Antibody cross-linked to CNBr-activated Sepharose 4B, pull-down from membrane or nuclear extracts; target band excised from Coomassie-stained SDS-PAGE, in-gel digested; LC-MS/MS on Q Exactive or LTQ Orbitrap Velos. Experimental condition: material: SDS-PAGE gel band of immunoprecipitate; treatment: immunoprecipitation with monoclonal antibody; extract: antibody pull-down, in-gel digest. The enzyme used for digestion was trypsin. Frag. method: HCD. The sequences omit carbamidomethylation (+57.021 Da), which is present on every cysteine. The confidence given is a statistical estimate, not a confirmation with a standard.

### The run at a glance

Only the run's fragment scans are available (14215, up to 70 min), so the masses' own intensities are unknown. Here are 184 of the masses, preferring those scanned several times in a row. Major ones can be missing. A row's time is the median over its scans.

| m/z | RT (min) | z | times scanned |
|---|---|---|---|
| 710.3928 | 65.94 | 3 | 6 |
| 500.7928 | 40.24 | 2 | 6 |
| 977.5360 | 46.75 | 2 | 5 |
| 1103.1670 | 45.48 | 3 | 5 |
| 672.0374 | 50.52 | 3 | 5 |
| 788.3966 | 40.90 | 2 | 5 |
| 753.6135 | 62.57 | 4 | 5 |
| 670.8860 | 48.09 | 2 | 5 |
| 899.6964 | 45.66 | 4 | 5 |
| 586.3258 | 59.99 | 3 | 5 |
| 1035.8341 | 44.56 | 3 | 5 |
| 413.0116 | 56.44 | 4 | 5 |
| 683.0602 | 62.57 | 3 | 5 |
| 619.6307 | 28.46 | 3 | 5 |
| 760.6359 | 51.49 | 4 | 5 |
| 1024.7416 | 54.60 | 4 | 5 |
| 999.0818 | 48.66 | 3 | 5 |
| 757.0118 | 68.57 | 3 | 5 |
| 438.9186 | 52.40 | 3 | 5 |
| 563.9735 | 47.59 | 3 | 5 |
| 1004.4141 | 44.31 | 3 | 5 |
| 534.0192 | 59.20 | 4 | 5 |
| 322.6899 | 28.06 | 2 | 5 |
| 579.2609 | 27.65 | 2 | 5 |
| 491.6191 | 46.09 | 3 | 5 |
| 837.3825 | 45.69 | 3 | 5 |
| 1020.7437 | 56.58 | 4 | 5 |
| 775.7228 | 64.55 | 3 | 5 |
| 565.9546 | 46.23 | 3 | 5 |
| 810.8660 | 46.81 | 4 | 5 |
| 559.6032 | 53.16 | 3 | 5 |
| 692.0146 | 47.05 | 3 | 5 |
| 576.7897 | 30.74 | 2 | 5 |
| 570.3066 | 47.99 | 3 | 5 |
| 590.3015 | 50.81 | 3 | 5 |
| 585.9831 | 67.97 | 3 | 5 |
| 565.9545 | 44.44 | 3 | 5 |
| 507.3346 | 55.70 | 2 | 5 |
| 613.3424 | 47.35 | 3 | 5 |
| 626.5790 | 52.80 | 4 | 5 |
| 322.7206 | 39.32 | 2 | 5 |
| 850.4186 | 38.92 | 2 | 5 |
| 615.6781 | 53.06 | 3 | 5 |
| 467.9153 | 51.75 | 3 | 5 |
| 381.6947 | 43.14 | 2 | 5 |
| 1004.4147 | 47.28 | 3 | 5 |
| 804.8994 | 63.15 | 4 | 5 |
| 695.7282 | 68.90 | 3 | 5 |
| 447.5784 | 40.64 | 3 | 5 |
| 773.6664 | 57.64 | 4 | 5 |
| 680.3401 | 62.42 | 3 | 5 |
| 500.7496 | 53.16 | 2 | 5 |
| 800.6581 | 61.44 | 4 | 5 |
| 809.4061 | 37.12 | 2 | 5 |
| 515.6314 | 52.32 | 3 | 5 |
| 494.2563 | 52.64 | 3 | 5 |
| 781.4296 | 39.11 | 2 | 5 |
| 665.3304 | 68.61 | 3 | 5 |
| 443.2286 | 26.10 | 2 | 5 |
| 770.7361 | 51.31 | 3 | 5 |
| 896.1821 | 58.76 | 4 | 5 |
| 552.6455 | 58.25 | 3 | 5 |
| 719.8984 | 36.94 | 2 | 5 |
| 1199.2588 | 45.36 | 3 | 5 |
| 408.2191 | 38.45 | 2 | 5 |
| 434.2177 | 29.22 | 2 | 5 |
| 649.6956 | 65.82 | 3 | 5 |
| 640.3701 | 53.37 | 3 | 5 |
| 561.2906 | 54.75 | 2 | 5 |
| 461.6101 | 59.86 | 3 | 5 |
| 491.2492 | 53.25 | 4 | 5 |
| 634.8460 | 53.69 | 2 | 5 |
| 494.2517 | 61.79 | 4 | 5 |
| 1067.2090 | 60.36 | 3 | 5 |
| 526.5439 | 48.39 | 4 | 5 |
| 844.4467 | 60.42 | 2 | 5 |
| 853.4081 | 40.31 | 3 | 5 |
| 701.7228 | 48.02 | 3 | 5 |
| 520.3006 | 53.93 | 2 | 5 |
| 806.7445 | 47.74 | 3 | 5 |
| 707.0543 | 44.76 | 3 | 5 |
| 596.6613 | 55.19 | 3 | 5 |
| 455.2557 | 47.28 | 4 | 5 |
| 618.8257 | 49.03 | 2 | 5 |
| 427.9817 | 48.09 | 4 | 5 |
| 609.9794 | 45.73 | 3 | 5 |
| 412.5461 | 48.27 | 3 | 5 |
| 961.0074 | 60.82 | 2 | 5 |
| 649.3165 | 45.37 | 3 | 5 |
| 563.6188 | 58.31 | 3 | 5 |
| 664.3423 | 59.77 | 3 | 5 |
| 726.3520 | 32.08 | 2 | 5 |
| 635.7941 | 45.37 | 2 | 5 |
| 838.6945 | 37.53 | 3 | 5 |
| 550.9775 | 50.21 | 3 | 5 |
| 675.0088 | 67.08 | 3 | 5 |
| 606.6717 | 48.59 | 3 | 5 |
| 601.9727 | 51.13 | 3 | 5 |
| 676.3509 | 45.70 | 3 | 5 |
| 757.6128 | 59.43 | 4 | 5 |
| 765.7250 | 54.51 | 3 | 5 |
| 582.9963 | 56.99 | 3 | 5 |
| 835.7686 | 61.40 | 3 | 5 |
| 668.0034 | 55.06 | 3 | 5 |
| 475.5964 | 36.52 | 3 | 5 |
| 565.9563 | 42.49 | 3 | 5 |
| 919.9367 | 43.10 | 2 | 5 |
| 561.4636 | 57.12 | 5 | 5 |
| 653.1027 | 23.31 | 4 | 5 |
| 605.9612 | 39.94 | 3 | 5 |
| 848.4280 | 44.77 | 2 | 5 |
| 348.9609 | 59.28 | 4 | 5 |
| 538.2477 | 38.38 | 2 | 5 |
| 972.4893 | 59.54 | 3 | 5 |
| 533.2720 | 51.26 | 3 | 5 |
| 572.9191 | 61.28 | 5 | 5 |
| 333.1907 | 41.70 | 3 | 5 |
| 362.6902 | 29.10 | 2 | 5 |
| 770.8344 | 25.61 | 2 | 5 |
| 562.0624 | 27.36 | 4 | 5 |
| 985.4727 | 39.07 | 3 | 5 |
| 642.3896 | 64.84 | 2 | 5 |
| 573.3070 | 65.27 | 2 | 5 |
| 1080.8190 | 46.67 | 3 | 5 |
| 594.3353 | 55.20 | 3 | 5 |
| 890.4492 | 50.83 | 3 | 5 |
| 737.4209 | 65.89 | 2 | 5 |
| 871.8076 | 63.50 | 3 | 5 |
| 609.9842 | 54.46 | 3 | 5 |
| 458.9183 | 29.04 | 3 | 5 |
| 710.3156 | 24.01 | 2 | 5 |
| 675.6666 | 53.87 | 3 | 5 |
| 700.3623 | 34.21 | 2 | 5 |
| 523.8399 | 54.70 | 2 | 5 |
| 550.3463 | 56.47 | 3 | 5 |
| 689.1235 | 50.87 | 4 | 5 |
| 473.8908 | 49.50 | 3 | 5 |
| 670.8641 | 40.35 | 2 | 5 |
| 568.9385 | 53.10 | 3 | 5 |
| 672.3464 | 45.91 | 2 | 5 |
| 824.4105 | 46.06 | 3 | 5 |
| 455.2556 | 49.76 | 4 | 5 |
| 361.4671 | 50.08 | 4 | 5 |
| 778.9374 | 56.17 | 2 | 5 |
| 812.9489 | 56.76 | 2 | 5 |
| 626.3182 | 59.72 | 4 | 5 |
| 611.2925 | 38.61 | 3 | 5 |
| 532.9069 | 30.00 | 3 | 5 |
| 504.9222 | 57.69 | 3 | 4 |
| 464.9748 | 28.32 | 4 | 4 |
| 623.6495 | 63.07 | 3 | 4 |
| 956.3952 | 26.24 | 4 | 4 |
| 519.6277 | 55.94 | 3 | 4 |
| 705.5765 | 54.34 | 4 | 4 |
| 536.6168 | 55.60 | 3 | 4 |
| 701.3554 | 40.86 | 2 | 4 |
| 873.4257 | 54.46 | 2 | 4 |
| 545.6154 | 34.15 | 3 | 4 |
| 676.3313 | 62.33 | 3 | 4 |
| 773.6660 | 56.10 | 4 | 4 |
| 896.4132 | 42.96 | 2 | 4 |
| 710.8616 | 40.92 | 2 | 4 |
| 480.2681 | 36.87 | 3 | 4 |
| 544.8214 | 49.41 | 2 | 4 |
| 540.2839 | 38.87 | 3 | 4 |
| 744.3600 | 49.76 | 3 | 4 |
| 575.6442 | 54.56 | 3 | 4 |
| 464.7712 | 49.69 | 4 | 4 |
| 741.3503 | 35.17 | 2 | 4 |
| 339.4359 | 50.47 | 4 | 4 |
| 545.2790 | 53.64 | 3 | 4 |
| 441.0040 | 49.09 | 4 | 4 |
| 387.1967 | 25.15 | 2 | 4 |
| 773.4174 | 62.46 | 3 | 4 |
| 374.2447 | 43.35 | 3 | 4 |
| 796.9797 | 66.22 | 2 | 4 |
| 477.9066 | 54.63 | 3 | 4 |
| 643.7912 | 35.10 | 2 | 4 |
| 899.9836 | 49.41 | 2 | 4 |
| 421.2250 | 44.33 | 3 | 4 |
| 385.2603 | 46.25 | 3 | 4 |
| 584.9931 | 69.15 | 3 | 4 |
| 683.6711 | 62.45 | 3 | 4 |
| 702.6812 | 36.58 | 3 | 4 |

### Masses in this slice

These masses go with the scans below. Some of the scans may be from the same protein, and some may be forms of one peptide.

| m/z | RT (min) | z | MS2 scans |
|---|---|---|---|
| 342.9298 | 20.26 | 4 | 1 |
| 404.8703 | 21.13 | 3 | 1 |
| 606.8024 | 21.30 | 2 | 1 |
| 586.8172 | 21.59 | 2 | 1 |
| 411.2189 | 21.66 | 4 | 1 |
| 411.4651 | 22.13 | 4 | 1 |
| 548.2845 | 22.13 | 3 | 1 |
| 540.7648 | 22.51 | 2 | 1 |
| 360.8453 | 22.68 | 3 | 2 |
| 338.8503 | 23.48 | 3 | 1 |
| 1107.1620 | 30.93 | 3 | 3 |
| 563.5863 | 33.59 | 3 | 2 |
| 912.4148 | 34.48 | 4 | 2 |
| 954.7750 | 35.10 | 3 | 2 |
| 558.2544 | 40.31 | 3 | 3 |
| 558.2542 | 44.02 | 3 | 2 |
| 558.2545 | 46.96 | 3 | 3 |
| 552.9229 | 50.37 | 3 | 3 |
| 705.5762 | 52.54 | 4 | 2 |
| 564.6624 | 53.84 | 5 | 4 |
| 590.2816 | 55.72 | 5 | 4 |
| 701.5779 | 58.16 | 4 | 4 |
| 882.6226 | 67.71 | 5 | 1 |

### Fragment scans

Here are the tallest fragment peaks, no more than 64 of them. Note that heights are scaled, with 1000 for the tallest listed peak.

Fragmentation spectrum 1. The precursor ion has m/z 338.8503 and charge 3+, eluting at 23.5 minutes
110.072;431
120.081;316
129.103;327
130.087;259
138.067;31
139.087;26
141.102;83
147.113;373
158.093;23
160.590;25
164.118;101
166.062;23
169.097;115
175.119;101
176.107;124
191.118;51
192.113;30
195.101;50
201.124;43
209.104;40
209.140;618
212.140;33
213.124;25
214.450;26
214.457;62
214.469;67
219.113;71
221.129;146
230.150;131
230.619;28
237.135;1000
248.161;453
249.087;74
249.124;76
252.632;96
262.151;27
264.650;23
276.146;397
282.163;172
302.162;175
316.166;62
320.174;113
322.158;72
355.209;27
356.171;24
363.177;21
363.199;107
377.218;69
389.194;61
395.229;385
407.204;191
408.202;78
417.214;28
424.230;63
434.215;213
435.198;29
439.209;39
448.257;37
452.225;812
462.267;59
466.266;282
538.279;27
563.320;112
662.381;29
Peak annotations: 237.135 is b2, 452.225 is b4, 209.140 is a2, 248.161 is y2, 110.072 is immonium H, 395.229 is y3, 147.113 is y1, 129.103 is y1-H2O, 120.081 is immonium F, 466.266 is y4, 130.087 is y1-NH3, 434.215 is b4-H2O, 282.163 is y5²⁺, 221.129 is int FT-CO, 230.150 is y2-H2O, 169.097 is int PA, 320.174 is b3-H2O, 563.320 is y5, 141.102 is int PA-CO, 249.124 is int FT, 219.113 is int AF, 377.218 is y3-H2O, 424.230 is a4, 316.166 is int PAF, 191.118 is int AF-CO, 201.124 is int VT, 448.257 is y4-H2O, 435.198 is b4-NH3, 417.214 is int PAFT, 160.590 is b3-H2O²⁺
Candidate peptides: {"HVTNPAFTK": "high, 99%"}
Source protein: SWI/SNF complex subunit SMARCC1 (SMARCC1, Q92922, Homo sapiens)

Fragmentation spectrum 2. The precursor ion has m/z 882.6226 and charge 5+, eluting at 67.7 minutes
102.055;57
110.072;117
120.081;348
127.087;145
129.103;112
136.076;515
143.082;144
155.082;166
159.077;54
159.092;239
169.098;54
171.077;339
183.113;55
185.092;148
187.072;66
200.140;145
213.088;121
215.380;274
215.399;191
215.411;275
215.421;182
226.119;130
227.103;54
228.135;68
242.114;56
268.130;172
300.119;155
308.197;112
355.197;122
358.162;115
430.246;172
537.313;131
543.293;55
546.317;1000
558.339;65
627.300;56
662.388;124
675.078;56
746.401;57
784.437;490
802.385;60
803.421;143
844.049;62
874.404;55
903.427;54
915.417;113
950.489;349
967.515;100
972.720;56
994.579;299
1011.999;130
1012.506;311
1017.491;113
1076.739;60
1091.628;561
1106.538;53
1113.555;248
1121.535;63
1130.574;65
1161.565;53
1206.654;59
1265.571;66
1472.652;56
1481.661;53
Peak annotations: 546.317 is y9²⁺, 1091.628 is y9, 136.076 is immonium Y, 784.437 is y6, 950.489 is b8-NH3, 120.081 is immonium F, 994.579 is y8, 1113.555 is b9-NH3, 159.092 is immonium W, 430.246 is y3, 300.119 is int PDS, 185.092 is int PD-CO, 200.140 is a2, 803.421 is b7-NH3, 537.313 is y9-H2O²⁺, 662.388 is int PPIPEK, 355.197 is int PEK, 213.088 is int PD, 110.072 is immonium H, 358.162 is int IED, 129.103 is y1-H2O, 308.197 is int PPI, 967.515 is b8, 228.135 is b2, 187.072 is int DA, 1265.571 is b21-NH3²⁺, 1130.574 is b9, 558.339 is y4, 1206.654 is y10, 102.055 is immonium E, 746.401 is b6-NH3, 1472.652 is b25-NH3²⁺, 227.103 is int PE, 159.077 is int DA-CO
Candidate peptides: {"QVLVHWGFYPDSYDTWVHSNDVDAEIEDPPIPEKPWK": "fairly high, 90%"}
Source protein: SWI/SNF complex subunit SMARCC1 (SMARCC1, Q92922, Homo sapiens)

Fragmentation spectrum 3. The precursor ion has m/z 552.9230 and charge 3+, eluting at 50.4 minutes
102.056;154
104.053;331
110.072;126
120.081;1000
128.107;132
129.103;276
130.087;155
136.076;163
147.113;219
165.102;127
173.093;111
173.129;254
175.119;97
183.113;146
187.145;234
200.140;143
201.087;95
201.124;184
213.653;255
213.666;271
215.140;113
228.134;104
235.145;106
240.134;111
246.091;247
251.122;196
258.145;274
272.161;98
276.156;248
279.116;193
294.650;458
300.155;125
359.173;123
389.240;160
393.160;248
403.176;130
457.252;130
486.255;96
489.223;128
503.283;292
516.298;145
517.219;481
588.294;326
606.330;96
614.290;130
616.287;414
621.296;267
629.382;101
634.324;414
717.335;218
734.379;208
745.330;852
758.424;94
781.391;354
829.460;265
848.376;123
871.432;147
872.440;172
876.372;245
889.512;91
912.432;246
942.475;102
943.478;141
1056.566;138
Peak annotations: 120.081 is immonium F, 745.330 is b6, 517.219 is b4, 616.287 is b5, 634.324 is y5, 781.391 is y6, 104.053 is immonium M, 588.294 is a5, 503.283 is y4, 129.103 is y1-H2O, 258.145 is y2-H2O, 276.156 is y2, 393.160 is int FMN, 246.091 is int MN, 912.432 is y7, 876.372 is b7, 147.113 is y1, 717.335 is a6, 251.122 is int MF-CO, 279.116 is int MF, 389.240 is y3, 130.087 is y1-NH3, 102.056 is immonium E, 200.140 is int NI-CO, 403.176 is b3, 489.223 is a4, 848.376 is a7, 359.173 is int MNI, 228.134 is int NI, 486.255 is y4-NH3
Candidate peptides: {"MDRNVEMFMNIEK": "high, 99%"}
Source protein: SWI/SNF complex subunit SMARCC1 (SMARCC1, Q92922, Homo sapiens)

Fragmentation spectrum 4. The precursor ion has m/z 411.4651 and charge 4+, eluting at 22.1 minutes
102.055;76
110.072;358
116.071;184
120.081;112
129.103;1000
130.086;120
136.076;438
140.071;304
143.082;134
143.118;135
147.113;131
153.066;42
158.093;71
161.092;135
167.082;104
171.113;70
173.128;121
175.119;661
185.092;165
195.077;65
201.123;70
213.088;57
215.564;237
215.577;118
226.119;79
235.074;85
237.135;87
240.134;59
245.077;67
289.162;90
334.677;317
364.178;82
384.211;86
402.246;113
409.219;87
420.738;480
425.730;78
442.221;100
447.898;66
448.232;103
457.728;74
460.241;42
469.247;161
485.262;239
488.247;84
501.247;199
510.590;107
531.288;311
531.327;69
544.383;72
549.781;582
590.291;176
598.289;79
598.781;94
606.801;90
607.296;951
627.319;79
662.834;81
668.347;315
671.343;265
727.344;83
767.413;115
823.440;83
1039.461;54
Peak annotations: 607.296 is y10²⁺, 175.119 is y1, 549.781 is y9²⁺, 420.738 is y7²⁺, 671.343 is y11²⁺, 485.262 is y8²⁺, 173.128 is a2, 510.590 is y13³⁺, 448.232 is y11³⁺ 13C, 598.781 is y10-NH3²⁺, 488.247 is y4, 823.440 is y7-NH3, 662.834 is y11-NH3²⁺, 627.319 is y5-NH3, 598.289 is y10-H2O²⁺, 102.055 is immonium E, 158.093 is y1-NH3, 201.123 is b2, 447.898 is y11³⁺
Candidate peptides: {"ISTKN[Deamidated]EEPVRSPER": "high, 98%"}
Source protein: SWI/SNF complex subunit SMARCC1 (SMARCC1, Q92922, Homo sapiens)

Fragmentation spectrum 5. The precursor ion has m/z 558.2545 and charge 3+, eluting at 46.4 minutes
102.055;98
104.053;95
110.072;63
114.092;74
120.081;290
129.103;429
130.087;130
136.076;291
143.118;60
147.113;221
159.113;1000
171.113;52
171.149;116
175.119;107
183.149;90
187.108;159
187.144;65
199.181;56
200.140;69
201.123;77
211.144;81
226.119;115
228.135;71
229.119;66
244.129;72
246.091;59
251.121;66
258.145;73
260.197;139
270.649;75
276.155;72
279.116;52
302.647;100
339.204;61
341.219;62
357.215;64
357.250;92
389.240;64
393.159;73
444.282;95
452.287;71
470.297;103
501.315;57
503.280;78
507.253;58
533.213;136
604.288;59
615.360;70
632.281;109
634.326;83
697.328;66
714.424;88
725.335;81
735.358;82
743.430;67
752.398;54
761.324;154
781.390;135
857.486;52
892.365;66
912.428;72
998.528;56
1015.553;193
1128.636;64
Compared with scan 3, the neutral mass is about 15.99 Da heavier. Recurring here: that scan's y1, y2, y3, y4, y5, y6 and y7. Shifted by that mass: that scan's b4 to 533.213, b5 to 632.281, b6 to 761.324, b7 to 892.365.
Peak annotations: 129.103 is y1-H2O, 120.081 is immonium F, 147.113 is y1, 761.324 is b6, 533.213 is b4, 781.390 is y6, 130.087 is y1-NH3, 632.281 is b5, 102.055 is immonium E, 104.053 is immonium M, 634.326 is y5, 503.280 is y4, 258.145 is y2-H2O, 393.159 is int FMN, 276.155 is y2, 912.428 is y7, 697.328 is y11-NH3²⁺, 892.365 is b7, 389.240 is y3, 604.288 is a5
Candidate peptides: {"M[Oxidation]DRNVEMFMNIEK": "high, 99%"}
Source protein: SWI/SNF complex subunit SMARCC1 (SMARCC1, Q92922, Homo sapiens)
Likely interfering peptide: SVLDKLSANQQNILK/3 at m/z 557.65, with 187.108 is b2, 260.197 is y2, 743.430 is b7, 857.486 is y7, 1015.553 is y9, 1128.636 is y10

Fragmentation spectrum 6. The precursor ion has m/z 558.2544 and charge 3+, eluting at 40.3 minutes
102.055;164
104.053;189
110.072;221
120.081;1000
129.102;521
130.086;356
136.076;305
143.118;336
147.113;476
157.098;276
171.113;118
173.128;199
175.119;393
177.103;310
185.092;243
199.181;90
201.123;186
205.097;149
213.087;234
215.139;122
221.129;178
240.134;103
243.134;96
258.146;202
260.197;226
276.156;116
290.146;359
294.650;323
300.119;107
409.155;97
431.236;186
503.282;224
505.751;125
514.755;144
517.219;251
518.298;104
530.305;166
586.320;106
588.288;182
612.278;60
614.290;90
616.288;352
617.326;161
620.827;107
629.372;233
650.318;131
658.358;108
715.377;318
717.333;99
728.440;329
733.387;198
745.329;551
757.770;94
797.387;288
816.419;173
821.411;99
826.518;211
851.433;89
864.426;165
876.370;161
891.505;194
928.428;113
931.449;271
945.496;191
The same precursor as scan 5, but 6 min earlier. A modification may sit on another residue here, which would move the fragments between the two sites. The peaks in common include that scan's y1, y2 and y4.
Peak annotations: 120.081 is immonium F, 745.329 is b6, 129.102 is y1-H2O, 147.113 is y1, 130.086 is y1-NH3, 616.288 is b5, 797.387 is y6, 517.219 is b4, 503.282 is y4, 258.146 is y2-H2O, 733.387 is y6-CH4SO, 104.053 is immonium M, 588.288 is a5, 864.426 is y7-CH4SO, 102.055 is immonium E, 876.370 is b7, 650.318 is y5, 276.156 is y2, 928.428 is y7, 586.320 is y5-CH4SO, 717.333 is a6, 409.155 is int FM[Oxidation]N
Candidate peptides: {"MDRNVEMFM[Oxidation]NIEK": "high, 99%"}
Source protein: SWI/SNF complex subunit SMARCC1 (SMARCC1, Q92922, Homo sapiens)

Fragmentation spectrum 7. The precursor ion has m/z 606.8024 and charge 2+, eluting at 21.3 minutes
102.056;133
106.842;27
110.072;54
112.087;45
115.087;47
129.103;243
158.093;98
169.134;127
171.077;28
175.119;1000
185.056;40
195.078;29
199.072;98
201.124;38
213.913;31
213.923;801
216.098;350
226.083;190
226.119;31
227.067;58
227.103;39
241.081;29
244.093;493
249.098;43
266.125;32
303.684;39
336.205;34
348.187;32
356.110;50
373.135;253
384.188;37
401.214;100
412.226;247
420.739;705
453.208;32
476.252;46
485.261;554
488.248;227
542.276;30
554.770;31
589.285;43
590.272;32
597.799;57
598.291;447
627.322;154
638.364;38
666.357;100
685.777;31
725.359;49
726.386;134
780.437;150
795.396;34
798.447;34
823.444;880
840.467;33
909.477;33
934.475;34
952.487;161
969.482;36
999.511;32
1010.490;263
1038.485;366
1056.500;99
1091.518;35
Relative to scan 4, the neutral mass is about 430.24 Da lighter. Shared peaks include that scan's y1, y4, y7²⁺ and y8²⁺.
Peak annotations: 175.119 is y1, 823.444 is y7-NH3, 420.739 is y7²⁺, 485.261 is y8²⁺, 244.093 is b2, 598.291 is parent-NH3²⁺, 1038.485 is b9, 216.098 is a2, 1010.490 is a9, 373.135 is b3, 412.226 is y7-NH3²⁺, 488.248 is y4, 226.083 is b2-H2O, 952.487 is y8-NH3, 627.322 is y5-NH3, 726.386 is y6-NH3, 102.056 is immonium E, 666.357 is int PVRSPE, 401.214 is y3, 158.093 is y1-NH3, 227.067 is b2-NH3, 597.799 is parent-H2O²⁺, 356.110 is b3-NH3, 725.359 is b6, 476.252 is y8-H2O²⁺, 112.087 is immonium R-NH3, 227.103 is int EP, 384.188 is y3-NH3, 840.467 is y7
Candidate peptides: {"NEEPVRSPER": "high, 99%"}
Source protein: SWI/SNF complex subunit SMARCC1 (SMARCC1, Q92922, Homo sapiens)

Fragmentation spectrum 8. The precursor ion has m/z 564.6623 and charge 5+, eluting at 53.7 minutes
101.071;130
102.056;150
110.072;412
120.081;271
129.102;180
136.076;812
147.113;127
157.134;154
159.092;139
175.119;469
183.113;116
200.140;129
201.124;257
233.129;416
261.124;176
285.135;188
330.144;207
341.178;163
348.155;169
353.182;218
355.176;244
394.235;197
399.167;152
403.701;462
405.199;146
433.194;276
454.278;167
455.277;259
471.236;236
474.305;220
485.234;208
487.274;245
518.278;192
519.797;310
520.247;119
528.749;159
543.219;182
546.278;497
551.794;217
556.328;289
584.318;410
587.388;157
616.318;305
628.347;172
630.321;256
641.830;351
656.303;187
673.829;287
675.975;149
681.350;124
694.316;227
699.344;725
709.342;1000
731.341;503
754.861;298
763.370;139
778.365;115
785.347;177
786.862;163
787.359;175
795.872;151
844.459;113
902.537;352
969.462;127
Peak annotations: 709.342 is b6, 136.076 is immonium Y, 699.344 is y11-CH4SO²⁺, 731.341 is y11²⁺, 546.278 is b5, 175.119 is y1, 403.701 is b7²⁺, 233.129 is int YP-CO, 110.072 is immonium H, 584.318 is y9-CH4SO²⁺, 641.830 is y10-CH4SO²⁺, 519.797 is y8-CH4SO²⁺, 616.318 is y9²⁺, 673.829 is y10²⁺, 433.194 is b4, 455.277 is y7-CH4SO²⁺, 487.274 is y7²⁺, 355.176 is b6²⁺, 551.794 is y8²⁺, 485.234 is b8²⁺, 330.144 is int PYS-H2O, 394.235 is y6²⁺, 518.278 is y4, 261.124 is int YP, 787.359 is y12-NH3²⁺ 13C, 348.155 is int PYS, 454.278 is y4-CH4SO, 786.862 is y12-NH3²⁺, 528.749 is b9²⁺, 102.056 is immonium E, 405.199 is a4, 159.092 is immonium W, 101.071 is immonium Q, 969.462 is b8, 681.350 is a6
Candidate peptides: {"ASHHIYPYSSSQDDEEWLRPVM[Oxidation]R": "high, 99%"}
Source protein: SWI/SNF complex subunit SMARCC1 (SMARCC1, Q92922, Homo sapiens)

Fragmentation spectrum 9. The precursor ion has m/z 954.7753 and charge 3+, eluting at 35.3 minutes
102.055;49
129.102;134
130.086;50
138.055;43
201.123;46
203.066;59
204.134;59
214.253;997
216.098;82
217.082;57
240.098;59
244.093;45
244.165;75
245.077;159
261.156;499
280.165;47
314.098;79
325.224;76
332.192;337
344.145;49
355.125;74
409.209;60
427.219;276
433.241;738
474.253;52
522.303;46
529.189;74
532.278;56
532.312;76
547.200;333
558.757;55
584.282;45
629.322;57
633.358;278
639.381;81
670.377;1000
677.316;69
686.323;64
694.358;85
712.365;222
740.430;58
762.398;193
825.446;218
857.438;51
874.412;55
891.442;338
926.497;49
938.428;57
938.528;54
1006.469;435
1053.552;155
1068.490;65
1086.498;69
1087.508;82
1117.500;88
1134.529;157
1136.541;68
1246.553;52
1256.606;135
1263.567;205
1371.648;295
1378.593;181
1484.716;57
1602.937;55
Peak annotations: 433.241 is y5, 261.156 is y3, 1006.469 is y10, 891.442 is y9, 332.192 is y4, 547.200 is b5, 1371.648 is b14, 633.358 is y7, 1263.567 is y12, 762.398 is y8, 1378.593 is y13, 245.077 is int DE, 1134.529 is y11, 1256.606 is b13, 129.102 is y1-H2O, 1117.500 is y11-NH3, 216.098 is int NT, 1087.508 is b11 13C, 314.098 is b3-H2O, 532.312 is y6, 325.224 is int PVK, 529.189 is b5-H2O, 677.316 is b14-H2O²⁺, 1086.498 is b11, 1068.490 is b11-H2O, 686.323 is b14²⁺, 204.134 is y2, 203.066 is b2, 1484.716 is b15, 217.082 is int SE, 558.757 is y11-H2O²⁺, 874.412 is y9-NH3, 1246.553 is y12-NH3, 130.086 is y1-NH3, 102.055 is immonium E, 344.145 is int DLD, 201.123 is int TV, 584.282 is b12-H2O²⁺, 244.093 is int EN
Candidate peptides: {"DSENTPVKGGTVADLDEQDEETVTAGGK": "high, 99%"}
Source protein: SWI/SNF complex subunit SMARCC1 (SMARCC1, Q92922, Homo sapiens)

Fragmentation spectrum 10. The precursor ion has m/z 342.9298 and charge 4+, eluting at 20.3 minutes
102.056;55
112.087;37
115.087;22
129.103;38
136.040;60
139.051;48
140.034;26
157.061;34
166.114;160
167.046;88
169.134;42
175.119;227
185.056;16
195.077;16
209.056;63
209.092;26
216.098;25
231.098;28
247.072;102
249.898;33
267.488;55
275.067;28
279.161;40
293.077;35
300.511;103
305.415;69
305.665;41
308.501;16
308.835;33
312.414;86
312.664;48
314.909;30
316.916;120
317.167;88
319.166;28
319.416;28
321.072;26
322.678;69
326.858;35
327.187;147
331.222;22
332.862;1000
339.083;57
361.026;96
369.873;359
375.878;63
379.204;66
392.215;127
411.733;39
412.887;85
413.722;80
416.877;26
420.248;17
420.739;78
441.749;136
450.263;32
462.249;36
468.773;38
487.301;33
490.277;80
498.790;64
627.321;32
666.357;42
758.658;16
Peak annotations: 332.862 is y8³⁺, 175.119 is y1, 166.114 is y2²⁺, 441.749 is y7-NH3²⁺, 392.215 is y6-NH3²⁺, 300.511 is y7³⁺, 490.277 is y8-NH3²⁺, 322.678 is y5²⁺, 498.790 is y8²⁺, 375.878 is y9³⁺, 267.488 is y6³⁺, 102.056 is immonium E, 666.357 is int PVRSPE, 279.161 is y4²⁺, 112.087 is immonium R-NH3, 249.898 is y8⁴⁺, 450.263 is y7²⁺, 627.321 is y5-NH3, 216.098 is a2, 331.222 is y2
Candidate peptides: {"NEEPVRSPERR": "high, 99%"}
Source protein: SWI/SNF complex subunit SMARCC1 (SMARCC1, Q92922, Homo sapiens)

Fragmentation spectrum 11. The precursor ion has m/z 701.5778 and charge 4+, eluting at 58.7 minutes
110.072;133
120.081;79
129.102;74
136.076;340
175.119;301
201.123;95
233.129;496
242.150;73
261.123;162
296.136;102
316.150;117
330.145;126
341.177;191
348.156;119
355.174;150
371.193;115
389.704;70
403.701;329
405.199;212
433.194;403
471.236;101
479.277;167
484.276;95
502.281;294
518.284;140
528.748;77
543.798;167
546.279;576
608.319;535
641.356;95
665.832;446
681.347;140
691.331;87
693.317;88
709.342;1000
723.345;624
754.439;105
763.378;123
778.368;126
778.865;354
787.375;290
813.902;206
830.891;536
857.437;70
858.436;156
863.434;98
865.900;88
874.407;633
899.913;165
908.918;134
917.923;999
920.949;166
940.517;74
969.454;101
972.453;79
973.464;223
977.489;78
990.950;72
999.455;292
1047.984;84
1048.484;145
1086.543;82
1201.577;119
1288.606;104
Compared with scan 8, the neutral mass is about 15.99 Da lighter. The peaks in common include that scan's b4, b5, b6, b6²⁺, b7²⁺, b8, b9²⁺ and y1. Shifted by that mass, divided by the ion's charge: scan 8's y4 to 502.281, y7²⁺ to 479.277, y8²⁺ to 543.798, y9²⁺ to 608.319, y10²⁺ to 665.832.
Peak annotations: 709.342 is b6, 917.923 is y15²⁺, 874.407 is y14²⁺, 723.345 is y11²⁺, 546.279 is b5, 830.891 is y13²⁺, 608.319 is y9²⁺, 233.129 is int YP-CO, 665.832 is y10²⁺, 433.194 is b4, 778.865 is y12-NH3²⁺, 136.076 is immonium Y, 403.701 is b7²⁺, 175.119 is y1, 502.281 is y4, 999.455 is y16²⁺, 787.375 is y12²⁺, 405.199 is a4, 479.277 is y7²⁺, 543.798 is y8²⁺, 261.123 is int YP, 355.174 is b6²⁺, 1048.484 is y17²⁺ 13C, 681.347 is a6, 518.284 is a5, 908.918 is y15-H2O²⁺, 110.072 is immonium H, 330.145 is int PYS-H2O, 778.368 is y12-H2O²⁺, 348.156 is int PYS, 754.439 is y6-NH3, 296.136 is b3, 969.454 is b8, 641.356 is y5-NH3, 865.900 is y14-NH3²⁺, 691.331 is b6-H2O, 1047.984 is y17²⁺, 528.748 is b9²⁺, 940.517 is y7-NH3, 990.950 is y16-NH3²⁺
Candidate peptides: {"ASHHIYPYSSSQDDEEWLRPVMR": "high, 99%"}
Source protein: SWI/SNF complex subunit SMARCC1 (SMARCC1, Q92922, Homo sapiens)

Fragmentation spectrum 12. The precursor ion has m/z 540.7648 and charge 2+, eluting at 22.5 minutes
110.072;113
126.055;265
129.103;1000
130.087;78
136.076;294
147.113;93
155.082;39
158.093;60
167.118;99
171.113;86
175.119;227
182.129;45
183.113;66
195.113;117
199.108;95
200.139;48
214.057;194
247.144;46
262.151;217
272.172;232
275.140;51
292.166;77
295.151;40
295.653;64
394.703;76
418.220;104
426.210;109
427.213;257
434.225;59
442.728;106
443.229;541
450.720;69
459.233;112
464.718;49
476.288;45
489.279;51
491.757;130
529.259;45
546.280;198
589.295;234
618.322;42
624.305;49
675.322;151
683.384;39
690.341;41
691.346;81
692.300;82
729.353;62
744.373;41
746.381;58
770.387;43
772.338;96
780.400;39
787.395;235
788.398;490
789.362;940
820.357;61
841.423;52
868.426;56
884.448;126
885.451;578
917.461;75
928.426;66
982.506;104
Peak annotations: 789.362 is y6, 136.076 is immonium Y, 175.119 is y1, 546.280 is y4, 675.322 is y5, 459.233 is y7²⁺, 418.220 is y3, 772.338 is y6-NH3, 292.166 is b2, 917.461 is y7, 450.720 is y7-NH3²⁺, 158.093 is y1-NH3, 275.140 is b2-NH3
Candidate peptides: {"YKNEQGWR": "high, 99%"}
Source protein: SWI/SNF complex subunit SMARCC1 (SMARCC1, Q92922, Homo sapiens)
Likely interfering peptide: STM[Oxidation]QELNSR/2 at m/z 541.25, with 262.151 is y2, 489.279 is y4, 618.322 is y5, 746.381 is y6, 820.357 is b7

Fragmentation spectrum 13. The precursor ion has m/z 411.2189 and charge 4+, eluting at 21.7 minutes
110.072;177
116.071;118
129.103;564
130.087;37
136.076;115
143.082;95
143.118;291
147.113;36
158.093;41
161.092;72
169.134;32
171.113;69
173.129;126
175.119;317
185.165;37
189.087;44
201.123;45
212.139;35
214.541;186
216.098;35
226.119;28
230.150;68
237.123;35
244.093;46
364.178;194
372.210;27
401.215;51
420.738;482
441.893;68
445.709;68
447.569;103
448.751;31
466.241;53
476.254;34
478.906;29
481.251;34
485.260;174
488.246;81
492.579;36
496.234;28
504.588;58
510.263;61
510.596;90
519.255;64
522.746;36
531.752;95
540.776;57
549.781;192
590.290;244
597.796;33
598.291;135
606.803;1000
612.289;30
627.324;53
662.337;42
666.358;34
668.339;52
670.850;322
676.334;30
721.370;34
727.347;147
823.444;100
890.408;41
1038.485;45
Relative to scan 4, this peptide measures about 0.98 Da lighter. The peaks in common include scan 4's b2, y1, y4, y7²⁺, y8²⁺ and y9²⁺. Shifted by that mass, divided by the ion's charge: scan 4's y10²⁺ to 606.803, y11²⁺ to 670.850, y11³⁺ to 447.569, y13³⁺ to 510.263.
Peak annotations: 606.803 is y10²⁺, 420.738 is y7²⁺, 670.850 is y11²⁺, 175.119 is y1, 549.781 is y9²⁺, 485.260 is y8²⁺, 598.291 is y10-NH3²⁺, 173.129 is a2, 447.569 is y11³⁺, 823.444 is y7-NH3, 510.596 is y13³⁺ 13C, 488.246 is y4, 161.092 is int ST-CO, 230.150 is int TK, 510.263 is y13³⁺, 540.776 is y9-H2O²⁺, 627.324 is y5-NH3, 401.215 is y3, 244.093 is int NE, 201.123 is b2, 189.087 is int ST, 662.337 is y11-NH3²⁺, 158.093 is y1-NH3, 212.139 is int TK-H2O, 216.098 is int NE-CO, 476.254 is y8-H2O²⁺, 666.358 is int PVRSPE, 721.370 is y12²⁺, 481.251 is y12³⁺, 597.796 is y10-H2O²⁺, 372.210 is y6²⁺
Candidate peptides: {"ISTKNEEPVRSPER": "high, 99%"}
Source protein: SWI/SNF complex subunit SMARCC1 (SMARCC1, Q92922, Homo sapiens)
Likely interfering peptide: AVATYHANTER/3 at m/z 411.54, with 171.113 is b2, 519.255 is y4, 590.290 is y5, 727.347 is y6, 890.408 is y7

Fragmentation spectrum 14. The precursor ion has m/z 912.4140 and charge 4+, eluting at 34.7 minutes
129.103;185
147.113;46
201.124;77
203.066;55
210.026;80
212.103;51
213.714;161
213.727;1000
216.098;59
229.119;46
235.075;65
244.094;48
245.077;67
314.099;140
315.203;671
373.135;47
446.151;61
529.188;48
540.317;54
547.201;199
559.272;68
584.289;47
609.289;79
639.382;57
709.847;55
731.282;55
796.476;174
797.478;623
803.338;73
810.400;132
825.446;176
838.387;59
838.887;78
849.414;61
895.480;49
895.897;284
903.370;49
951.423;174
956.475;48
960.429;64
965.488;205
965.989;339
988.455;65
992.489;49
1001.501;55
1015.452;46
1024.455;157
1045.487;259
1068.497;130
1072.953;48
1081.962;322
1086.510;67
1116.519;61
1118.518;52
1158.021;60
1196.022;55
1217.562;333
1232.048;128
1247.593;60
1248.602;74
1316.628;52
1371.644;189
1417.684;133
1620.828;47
Compared with scan 9, this peptide measures about 784.32 Da heavier. The peaks in common include that scan's b2, b5, b11 and b14. Shifted by that mass: scan 9's y2 to 988.455 (y9 here), y3 to 1045.487 (y10 here), y4 to 1116.519 (y11 here), y5 to 1217.562 (y12 here), y6 to 1316.628 (y13 here).
Peak annotations: 315.203 is y3, 1217.562 is y12, 1081.962 is y20²⁺, 895.897 is y17²⁺, 1045.487 is y10, 547.201 is b5, 1371.644 is b14, 129.103 is y1-H2O, 951.423 is y18-NH3²⁺, 1024.455 is y19²⁺, 314.099 is b3-H2O, 1417.684 is y14, 1068.497 is b11-H2O, 609.289 is y12²⁺, 838.887 is y16²⁺ 13C, 201.124 is y2-NH3, 803.338 is y7, 559.272 is y5, 1086.510 is b11, 245.077 is int DE, 988.455 is y9, 1116.519 is y11, 446.151 is b4, 216.098 is int NT, 838.387 is y16²⁺, 1196.022 is y22²⁺, 203.066 is b2, 540.317 is int PVKGGT, 1316.628 is y13, 529.188 is b5-H2O, 1072.953 is y20-H2O²⁺, 244.094 is int EN, 584.289 is b12-H2O²⁺, 373.135 is int DEQ, 1015.452 is y19-H2O²⁺, 147.113 is y1, 229.119 is int DL
Candidate peptides: {"DSENTPVKGGTVADLDEQDEETVTAGGKEDEDPAK": "high, 99%"}
Source protein: SWI/SNF complex subunit SMARCC1 (SMARCC1, Q92922, Homo sapiens)

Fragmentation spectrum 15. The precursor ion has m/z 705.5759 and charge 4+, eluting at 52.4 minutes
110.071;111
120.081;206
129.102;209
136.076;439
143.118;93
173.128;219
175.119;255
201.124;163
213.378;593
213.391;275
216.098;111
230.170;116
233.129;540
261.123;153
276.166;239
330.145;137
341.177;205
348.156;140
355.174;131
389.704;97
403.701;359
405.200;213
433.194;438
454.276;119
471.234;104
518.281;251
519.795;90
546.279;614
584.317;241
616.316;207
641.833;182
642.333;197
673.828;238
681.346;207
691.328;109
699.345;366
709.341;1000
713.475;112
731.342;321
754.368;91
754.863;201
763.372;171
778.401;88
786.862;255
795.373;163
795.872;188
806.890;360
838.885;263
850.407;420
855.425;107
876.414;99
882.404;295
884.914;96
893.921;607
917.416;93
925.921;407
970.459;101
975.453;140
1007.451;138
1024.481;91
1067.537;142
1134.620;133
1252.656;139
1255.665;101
The same neutral mass as scan 8, at another charge. Shared peaks include scan 8's b6, b6²⁺, b7²⁺, y1, y4, y9²⁺, y10²⁺ and y11²⁺.
Peak annotations: 709.341 is b6, 546.279 is b5, 893.921 is y15-CH4SO²⁺, 233.129 is int YP-CO, 136.076 is immonium Y, 433.194 is b4, 850.407 is y14-CH4SO²⁺, 925.921 is y15²⁺, 699.345 is y11-CH4SO²⁺, 806.890 is y13-CH4SO²⁺, 403.701 is b7²⁺, 731.342 is y11²⁺, 882.404 is y14²⁺, 838.885 is y13²⁺, 175.119 is y1, 786.862 is y12-NH3²⁺, 518.281 is y4, 584.317 is y9-CH4SO²⁺, 673.828 is y10²⁺, 405.200 is a4, 681.346 is a6, 616.316 is y9²⁺, 642.333 is y10-CH4SO²⁺ 13C, 795.872 is y12²⁺ 13C, 641.833 is y10-CH4SO²⁺, 763.372 is y12-CH4SO²⁺, 795.373 is y12²⁺, 261.123 is int YP, 348.156 is int PYS, 975.453 is y16-CH4SO²⁺, 1007.451 is y16²⁺, 330.145 is int PYS-H2O, 355.174 is b6²⁺, 454.276 is y4-CH4SO, 216.098 is int SQ, 110.071 is immonium H, 691.328 is b6-H2O, 917.416 is y15-NH3²⁺
Candidate peptides: {"ASHHIYPYSSSQDDEEWLRPVM[Oxidation]R": "high, 99%"}
Source protein: SWI/SNF complex subunit SMARCC1 (SMARCC1, Q92922, Homo sapiens)

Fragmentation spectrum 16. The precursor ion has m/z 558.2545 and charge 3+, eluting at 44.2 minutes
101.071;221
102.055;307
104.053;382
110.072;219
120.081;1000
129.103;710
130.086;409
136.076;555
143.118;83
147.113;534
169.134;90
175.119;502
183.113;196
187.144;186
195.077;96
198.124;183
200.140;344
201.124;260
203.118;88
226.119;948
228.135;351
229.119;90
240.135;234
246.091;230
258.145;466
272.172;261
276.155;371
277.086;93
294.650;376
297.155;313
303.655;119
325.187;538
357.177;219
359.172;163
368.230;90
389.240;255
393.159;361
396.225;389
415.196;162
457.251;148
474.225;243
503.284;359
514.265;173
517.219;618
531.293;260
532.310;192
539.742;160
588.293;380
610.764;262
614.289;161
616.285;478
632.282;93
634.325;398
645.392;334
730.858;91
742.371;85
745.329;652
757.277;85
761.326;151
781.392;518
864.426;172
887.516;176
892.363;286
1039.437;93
The same precursor as scan 5, but 2 min earlier. A modification may sit on another residue here, which would move the fragments between the two sites. Recurring here: that scan's b7, y1, y2, y3, y4, y5 and y6.
Peak annotations: 120.081 is immonium F, 129.103 is y1-H2O, 745.329 is b6, 517.219 is b4, 147.113 is y1, 781.392 is y6, 616.285 is b5, 258.145 is y2-H2O, 130.086 is y1-NH3, 634.325 is y5, 104.053 is immonium M, 588.293 is a5, 276.155 is y2, 393.159 is int FMN, 503.284 is y4, 102.055 is immonium E, 892.363 is b7, 389.240 is y3, 357.177 is int NIE, 864.426 is y7-CH4SO, 359.172 is int MNI, 1039.437 is b8
Candidate peptides: {"MDRNVEM[Oxidation]FMNIEK": "high, 99%"}
Source protein: SWI/SNF complex subunit SMARCC1 (SMARCC1, Q92922, Homo sapiens)

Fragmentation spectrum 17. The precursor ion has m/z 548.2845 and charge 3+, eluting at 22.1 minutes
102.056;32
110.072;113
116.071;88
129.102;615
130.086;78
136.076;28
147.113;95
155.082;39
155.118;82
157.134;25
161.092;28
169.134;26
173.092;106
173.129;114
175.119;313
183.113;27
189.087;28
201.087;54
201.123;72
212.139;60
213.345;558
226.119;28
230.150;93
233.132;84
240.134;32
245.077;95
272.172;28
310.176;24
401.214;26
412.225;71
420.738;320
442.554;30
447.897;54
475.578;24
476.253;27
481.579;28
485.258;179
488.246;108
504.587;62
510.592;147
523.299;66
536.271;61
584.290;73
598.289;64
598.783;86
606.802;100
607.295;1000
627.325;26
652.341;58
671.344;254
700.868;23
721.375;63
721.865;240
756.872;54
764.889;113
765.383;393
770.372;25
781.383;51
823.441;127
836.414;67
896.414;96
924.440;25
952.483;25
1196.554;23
Same neutral mass as scan 4, at another charge and at about the same time. Recurring here: scan 4's y1, y4, y7²⁺, y8²⁺, y10²⁺, y11²⁺, y11³⁺ and y13³⁺.
Peak annotations: 607.295 is y10²⁺, 765.383 is y13²⁺, 420.738 is y7²⁺, 175.119 is y1, 671.344 is y11²⁺, 721.865 is y12²⁺, 485.258 is y8²⁺, 510.592 is y13³⁺, 823.441 is y7-NH3, 173.129 is a2, 488.246 is y4, 245.077 is int N[Deamidated]E, 230.150 is int TK, 598.783 is y10-NH3²⁺, 201.123 is b2, 412.225 is y7-NH3²⁺, 598.289 is y10-H2O²⁺, 212.139 is int TK-H2O, 756.872 is y13-NH3²⁺, 447.897 is y11³⁺, 102.056 is immonium E, 161.092 is int ST-CO, 481.579 is y12³⁺, 189.087 is int ST, 476.253 is y8-H2O²⁺, 183.113 is b2-H2O, 401.214 is y3, 627.325 is y5-NH3, 952.483 is y8-NH3, 1196.554 is y10-NH3
Candidate peptides: {"ISTKN[Deamidated]EEPVRSPER": "fairly high, 95%"}
Source protein: SWI/SNF complex subunit SMARCC1 (SMARCC1, Q92922, Homo sapiens)

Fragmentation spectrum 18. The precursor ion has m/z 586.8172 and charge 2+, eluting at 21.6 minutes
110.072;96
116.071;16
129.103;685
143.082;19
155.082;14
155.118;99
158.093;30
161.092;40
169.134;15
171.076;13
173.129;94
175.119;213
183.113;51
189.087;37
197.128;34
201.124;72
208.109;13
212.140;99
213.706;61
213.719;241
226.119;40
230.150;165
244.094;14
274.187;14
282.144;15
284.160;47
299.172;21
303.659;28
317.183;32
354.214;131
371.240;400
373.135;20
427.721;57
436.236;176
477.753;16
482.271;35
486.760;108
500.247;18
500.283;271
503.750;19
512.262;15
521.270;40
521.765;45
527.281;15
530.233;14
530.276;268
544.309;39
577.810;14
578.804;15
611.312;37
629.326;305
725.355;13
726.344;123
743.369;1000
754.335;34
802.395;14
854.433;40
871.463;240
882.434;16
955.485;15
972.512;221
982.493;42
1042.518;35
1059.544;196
Compared with scan 13, the neutral mass is about 469.23 Da lighter. Shared peaks include scan 13's b2 and y1. Shifted by that mass, divided by the ion's charge: scan 13's y11²⁺ to 436.236 (y7²⁺ here), y12²⁺ to 486.760 (y8²⁺ here).
Peak annotations: 743.369 is y6, 371.240 is y3, 629.326 is y5, 500.283 is y4, 530.276 is y9²⁺, 871.463 is y7, 972.512 is y8, 175.119 is y1, 1059.544 is y9, 436.236 is y7²⁺, 230.150 is int TK, 354.214 is y3-NH3, 726.344 is y6-NH3, 486.760 is y8²⁺, 212.140 is int TK-H2O, 173.129 is a2, 201.124 is b2, 427.721 is y7-NH3²⁺, 183.113 is b2-H2O, 284.160 is b3-H2O, 521.765 is y9-NH3²⁺, 161.092 is int ST-CO, 854.433 is y7-NH3, 521.270 is y9-H2O²⁺, 544.309 is b5, 611.312 is y5-H2O, 189.087 is int ST, 482.271 is y4-H2O, 1042.518 is y9-NH3, 197.128 is int PV, 317.183 is int STK, 158.093 is y1-NH3, 299.172 is int STK-H2O, 373.135 is int NEE, 477.753 is y8-H2O²⁺, 955.485 is y8-NH3, 169.134 is int PV-CO, 527.281 is b5-NH3, 802.395 is b7, 244.094 is int NE, 274.187 is y2, 577.810 is parent-H2O²⁺, 725.355 is y6-H2O, 171.076 is int ST-H2O
Candidate peptides: {"ISTKNEEPVR": "high, 99%"}
Source protein: SWI/SNF complex subunit SMARCC1 (SMARCC1, Q92922, Homo sapiens)

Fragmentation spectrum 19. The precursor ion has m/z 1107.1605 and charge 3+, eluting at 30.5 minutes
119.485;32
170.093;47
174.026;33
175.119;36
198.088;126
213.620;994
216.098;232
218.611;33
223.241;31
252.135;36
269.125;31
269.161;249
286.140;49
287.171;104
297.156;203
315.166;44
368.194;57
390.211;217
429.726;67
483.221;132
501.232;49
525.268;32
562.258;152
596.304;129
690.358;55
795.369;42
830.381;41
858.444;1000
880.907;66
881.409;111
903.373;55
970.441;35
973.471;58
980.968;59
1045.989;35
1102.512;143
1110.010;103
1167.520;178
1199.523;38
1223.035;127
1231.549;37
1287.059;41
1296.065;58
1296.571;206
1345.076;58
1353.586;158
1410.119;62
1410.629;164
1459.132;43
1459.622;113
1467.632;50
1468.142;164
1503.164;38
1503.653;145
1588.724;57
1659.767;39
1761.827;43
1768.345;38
Peak annotations: 858.444 is y8, 216.098 is b3, 390.211 is y3, 297.156 is b4-H2O, 1167.520 is y22²⁺, 1410.629 is y26²⁺ 13C, 1468.142 is y27²⁺ 13C, 1353.586 is y25²⁺, 562.258 is y5, 1102.512 is y10, 483.221 is b6-H2O, 596.304 is b7-H2O, 1223.035 is y23-NH3²⁺, 198.088 is b3-H2O, 1459.622 is y27-NH3²⁺ 13C, 881.409 is y17²⁺ 13C, 287.171 is a4, 1110.010 is y21²⁺, 429.726 is y8²⁺, 880.907 is y17²⁺, 1410.119 is y26²⁺, 980.968 is y19²⁺, 1296.065 is y24²⁺, 1345.076 is y25-NH3²⁺, 973.471 is y9, 368.194 is b5-H2O, 1588.724 is y15, 690.358 is y6, 1467.632 is y27²⁺, 501.232 is b6, 286.140 is int VAD, 315.166 is b4, 1459.132 is y27-NH3²⁺, 830.381 is y16²⁺, 1287.059 is y24-H2O²⁺, 1659.767 is y16, 1199.523 is y11-H2O, 1503.164 is y28²⁺, 1231.549 is y23²⁺, 175.119 is y1
Candidate peptides: {"GGTVADLDEQDEETVTAGGKEDEDPAKGDQSR": "high, 99%"}
Source protein: SWI/SNF complex subunit SMARCC1 (SMARCC1, Q92922, Homo sapiens)

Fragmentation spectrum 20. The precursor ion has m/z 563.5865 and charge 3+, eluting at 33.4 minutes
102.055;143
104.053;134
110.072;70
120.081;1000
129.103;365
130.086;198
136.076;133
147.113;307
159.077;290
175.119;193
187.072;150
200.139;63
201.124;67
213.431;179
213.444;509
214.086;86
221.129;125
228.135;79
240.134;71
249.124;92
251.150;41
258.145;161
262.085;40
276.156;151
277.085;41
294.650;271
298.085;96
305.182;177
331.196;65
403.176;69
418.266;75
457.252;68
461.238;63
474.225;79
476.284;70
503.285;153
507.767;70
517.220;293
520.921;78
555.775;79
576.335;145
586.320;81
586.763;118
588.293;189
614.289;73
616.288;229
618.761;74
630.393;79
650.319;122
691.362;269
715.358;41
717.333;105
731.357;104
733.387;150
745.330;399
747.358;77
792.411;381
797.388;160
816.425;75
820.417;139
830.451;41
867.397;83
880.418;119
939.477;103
Relative to scan 5, this peptide measures about 16.00 Da heavier. The peaks in common include scan 5's y1, y2 and y4. Shifted by that mass: that scan's y5 to 650.319, y6 to 797.388.
Peak annotations: 120.081 is immonium F, 745.330 is b6, 129.103 is y1-H2O, 147.113 is y1, 517.220 is b4, 616.288 is b5, 130.086 is y1-NH3, 588.293 is a5, 258.145 is y2-H2O, 797.388 is y6, 503.285 is y4, 276.156 is y2, 733.387 is y6-CH4SO, 102.055 is immonium E, 104.053 is immonium M, 650.319 is y5, 717.333 is a6, 586.320 is y5-CH4SO, 403.176 is b3
Candidate peptides: {"MDRNVEM[Oxidation]FM[Oxidation]NIEK": "high, 99%"}
Source protein: SWI/SNF complex subunit SMARCC1 (SMARCC1, Q92922, Homo sapiens)

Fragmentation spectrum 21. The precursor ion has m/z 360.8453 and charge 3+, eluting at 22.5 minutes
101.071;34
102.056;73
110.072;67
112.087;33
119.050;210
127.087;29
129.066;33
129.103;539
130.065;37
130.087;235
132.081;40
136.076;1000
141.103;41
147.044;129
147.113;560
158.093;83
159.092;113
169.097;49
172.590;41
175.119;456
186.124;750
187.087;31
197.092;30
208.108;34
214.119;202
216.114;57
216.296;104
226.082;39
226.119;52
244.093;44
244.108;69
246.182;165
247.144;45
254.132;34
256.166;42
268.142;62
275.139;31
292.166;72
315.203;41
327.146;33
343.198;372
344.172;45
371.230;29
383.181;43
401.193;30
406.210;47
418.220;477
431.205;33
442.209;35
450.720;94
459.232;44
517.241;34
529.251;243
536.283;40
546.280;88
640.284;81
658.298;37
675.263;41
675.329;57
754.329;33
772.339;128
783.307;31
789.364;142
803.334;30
The same neutral mass as scan 12, in a different charge state and at about the same time. The peaks in common include scan 12's b2, y1, y3, y4, y6 and y7²⁺.
Peak annotations: 136.076 is immonium Y, 418.220 is y3, 175.119 is y1, 529.251 is y4-NH3, 789.364 is y6, 772.339 is y6-NH3, 159.092 is immonium W, 450.720 is y7-NH3²⁺, 546.280 is y4, 158.093 is y1-NH3, 102.056 is immonium E, 292.166 is b2, 244.108 is int GW, 216.114 is int GW-CO, 406.210 is b3, 344.172 is y2-NH3, 459.232 is y7²⁺, 244.093 is int NE, 172.590 is y2-NH3²⁺, 226.082 is int NE-H2O, 658.298 is y5-NH3, 101.071 is immonium Q, 517.241 is b4-H2O, 112.087 is immonium R-NH3, 275.139 is b2-NH3, 401.193 is y3-NH3
Candidate peptides: {"YKNEQGWR": "high, 99%"}
Source protein: SWI/SNF complex subunit SMARCC1 (SMARCC1, Q92922, Homo sapiens)

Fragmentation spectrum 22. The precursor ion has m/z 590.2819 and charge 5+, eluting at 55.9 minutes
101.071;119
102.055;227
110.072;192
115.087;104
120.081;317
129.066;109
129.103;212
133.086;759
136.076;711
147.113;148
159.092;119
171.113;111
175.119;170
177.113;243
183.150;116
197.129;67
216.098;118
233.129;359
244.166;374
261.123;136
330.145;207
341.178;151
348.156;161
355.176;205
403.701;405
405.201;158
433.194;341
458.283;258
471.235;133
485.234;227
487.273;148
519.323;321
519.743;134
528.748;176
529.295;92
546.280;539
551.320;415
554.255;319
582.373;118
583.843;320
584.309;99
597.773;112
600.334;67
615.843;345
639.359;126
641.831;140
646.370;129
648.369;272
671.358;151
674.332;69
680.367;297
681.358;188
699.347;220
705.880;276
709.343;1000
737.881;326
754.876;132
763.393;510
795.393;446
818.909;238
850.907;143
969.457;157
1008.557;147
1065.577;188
Relative to scan 8, the neutral mass is about 128.10 Da heavier. Shared peaks include that scan's b4, b5, b6, b6²⁺, b7²⁺, b8, b8²⁺ and b9²⁺. Moved by the same mass, divided by the ion's charge: that scan's y4 to 646.370 (y5 here), y6²⁺ to 458.283 (y7²⁺ here), y7²⁺ to 551.320 (y8²⁺ here), y8²⁺ to 615.843 (y9²⁺ here), y9²⁺ to 680.367 (y10²⁺ here).
Peak annotations: 709.343 is b6, 136.076 is immonium Y, 546.280 is b5, 763.393 is y12-CH4SO²⁺, 795.393 is y12²⁺, 551.320 is y8²⁺, 403.701 is b7²⁺, 233.129 is int YP-CO, 615.843 is y9²⁺, 433.194 is b4, 737.881 is y11²⁺, 519.323 is y8-CH4SO²⁺, 583.843 is y9-CH4SO²⁺, 680.367 is y10²⁺, 705.880 is y11-CH4SO²⁺, 648.369 is y10-CH4SO²⁺, 458.283 is y7²⁺, 102.055 is immonium E, 485.234 is b8²⁺, 129.103 is y1-H2O, 330.145 is int PYS-H2O, 355.176 is b6²⁺, 110.072 is immonium H, 528.748 is b9²⁺, 348.156 is int PYS, 405.201 is a4, 969.457 is b8, 671.358 is y10-H2O²⁺, 147.113 is y1, 850.907 is y13-NH3²⁺, 261.123 is int YP, 519.743 is b9-H2O²⁺, 646.370 is y5, 159.092 is immonium W, 101.071 is immonium Q, 582.373 is y5-CH4SO, 216.098 is int SQ, 197.129 is int PV
Candidate peptides: {"ASHHIYPYSSSQDDEEWLRPVM[Oxidation]RK": "high, 99%"}
Source protein: SWI/SNF complex subunit SMARCC1 (SMARCC1, Q92922, Homo sapiens)

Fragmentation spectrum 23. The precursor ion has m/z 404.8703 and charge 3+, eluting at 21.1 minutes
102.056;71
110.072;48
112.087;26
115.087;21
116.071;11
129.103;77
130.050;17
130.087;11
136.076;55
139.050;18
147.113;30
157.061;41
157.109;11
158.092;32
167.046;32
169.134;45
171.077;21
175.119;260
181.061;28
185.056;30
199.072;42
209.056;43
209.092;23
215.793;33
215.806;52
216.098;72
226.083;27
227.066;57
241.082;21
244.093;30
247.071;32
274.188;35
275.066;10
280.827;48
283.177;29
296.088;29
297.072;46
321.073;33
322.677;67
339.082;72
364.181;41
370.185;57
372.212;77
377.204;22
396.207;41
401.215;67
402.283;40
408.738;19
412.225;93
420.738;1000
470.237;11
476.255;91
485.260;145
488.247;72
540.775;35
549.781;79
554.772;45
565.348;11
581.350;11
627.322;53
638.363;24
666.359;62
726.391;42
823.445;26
The same neutral mass as scan 7, in a different charge state and at about the same time. Recurring here: scan 7's b2, y1, y3, y4, y7²⁺ and y8²⁺.
Peak annotations: 420.738 is y7²⁺, 175.119 is y1, 485.260 is y8²⁺, 412.225 is y7-NH3²⁺, 476.255 is y8-H2O²⁺, 549.781 is y9²⁺, 372.212 is y6²⁺, 488.247 is y4, 216.098 is a2, 102.056 is immonium E, 401.215 is y3, 322.677 is y5²⁺, 666.359 is int PVRSPE, 227.066 is b2-NH3, 627.322 is y5-NH3, 280.827 is y7³⁺, 726.391 is y6-NH3, 540.775 is y9-H2O²⁺, 158.092 is y1-NH3, 244.093 is b2, 226.083 is b2-H2O, 823.445 is y7-NH3, 112.087 is immonium R-NH3, 470.237 is y4-H2O, 157.109 is y1-H2O
Candidate peptides: {"NEEPVRSPER": "high, 99%"}
Source protein: SWI/SNF complex subunit SMARCC1 (SMARCC1, Q92922, Homo sapiens)

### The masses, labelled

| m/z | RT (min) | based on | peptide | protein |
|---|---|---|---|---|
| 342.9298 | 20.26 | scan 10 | NEEPVRSPERR | SMARCC1 |
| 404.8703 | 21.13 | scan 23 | NEEPVRSPER | SMARCC1 |
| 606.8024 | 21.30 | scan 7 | NEEPVRSPER | SMARCC1 |
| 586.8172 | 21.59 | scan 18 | ISTKNEEPVR | SMARCC1 |
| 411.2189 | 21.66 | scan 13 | ISTKNEEPVRSPER | SMARCC1 |
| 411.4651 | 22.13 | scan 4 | ISTKN[Deamidated]EEPVRSPER | SMARCC1 |
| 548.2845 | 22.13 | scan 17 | ISTKN[Deamidated]EEPVRSPER | SMARCC1 |
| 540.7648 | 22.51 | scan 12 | YKNEQGWR | SMARCC1 |
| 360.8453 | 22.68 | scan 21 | YKNEQGWR | SMARCC1 |
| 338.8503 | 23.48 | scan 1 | HVTNPAFTK | SMARCC1 |
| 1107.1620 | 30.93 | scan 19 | GGTVADLDEQDEETVTAGGKEDEDPAKGDQSR | SMARCC1 |
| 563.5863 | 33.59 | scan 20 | MDRNVEM[Oxidation]FM[Oxidation]NIEK | SMARCC1 |
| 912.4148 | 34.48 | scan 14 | DSENTPVKGGTVADLDEQDEETVTAGGKEDEDPAK | SMARCC1 |
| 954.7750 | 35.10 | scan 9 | DSENTPVKGGTVADLDEQDEETVTAGGK | SMARCC1 |
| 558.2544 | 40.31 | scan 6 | MDRNVEMFM[Oxidation]NIEK | SMARCC1 |
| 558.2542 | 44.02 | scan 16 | MDRNVEM[Oxidation]FMNIEK | SMARCC1 |
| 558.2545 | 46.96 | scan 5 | M[Oxidation]DRNVEMFMNIEK | SMARCC1 |
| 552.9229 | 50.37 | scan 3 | MDRNVEMFMNIEK | SMARCC1 |
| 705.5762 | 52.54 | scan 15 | ASHHIYPYSSSQDDEEWLRPVM[Oxidation]R | SMARCC1 |
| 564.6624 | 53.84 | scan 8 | ASHHIYPYSSSQDDEEWLRPVM[Oxidation]R | SMARCC1 |
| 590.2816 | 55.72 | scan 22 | ASHHIYPYSSSQDDEEWLRPVM[Oxidation]RK | SMARCC1 |
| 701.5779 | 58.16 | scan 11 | ASHHIYPYSSSQDDEEWLRPVMR | SMARCC1 |
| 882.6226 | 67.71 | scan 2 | QVLVHWGFYPDSYDTWVHSNDVDAEIEDPPIPEKPWK | SMARCC1 |

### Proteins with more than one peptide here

- Scans 1, 2, 3, 4, 5, 6, 7, 8, 9, 10, 11, 12, 13, 14, 15, 16, 17, 18, 19, 20, 21, 22 and 23: 13 peptides of SWI/SNF complex subunit SMARCC1 (SMARCC1, Q92922, Homo sapiens). These scans cover residues 95-103, 128-135, 145-157, 202-225, 228-264, 300-314 and 394-433 of its 1105 residues.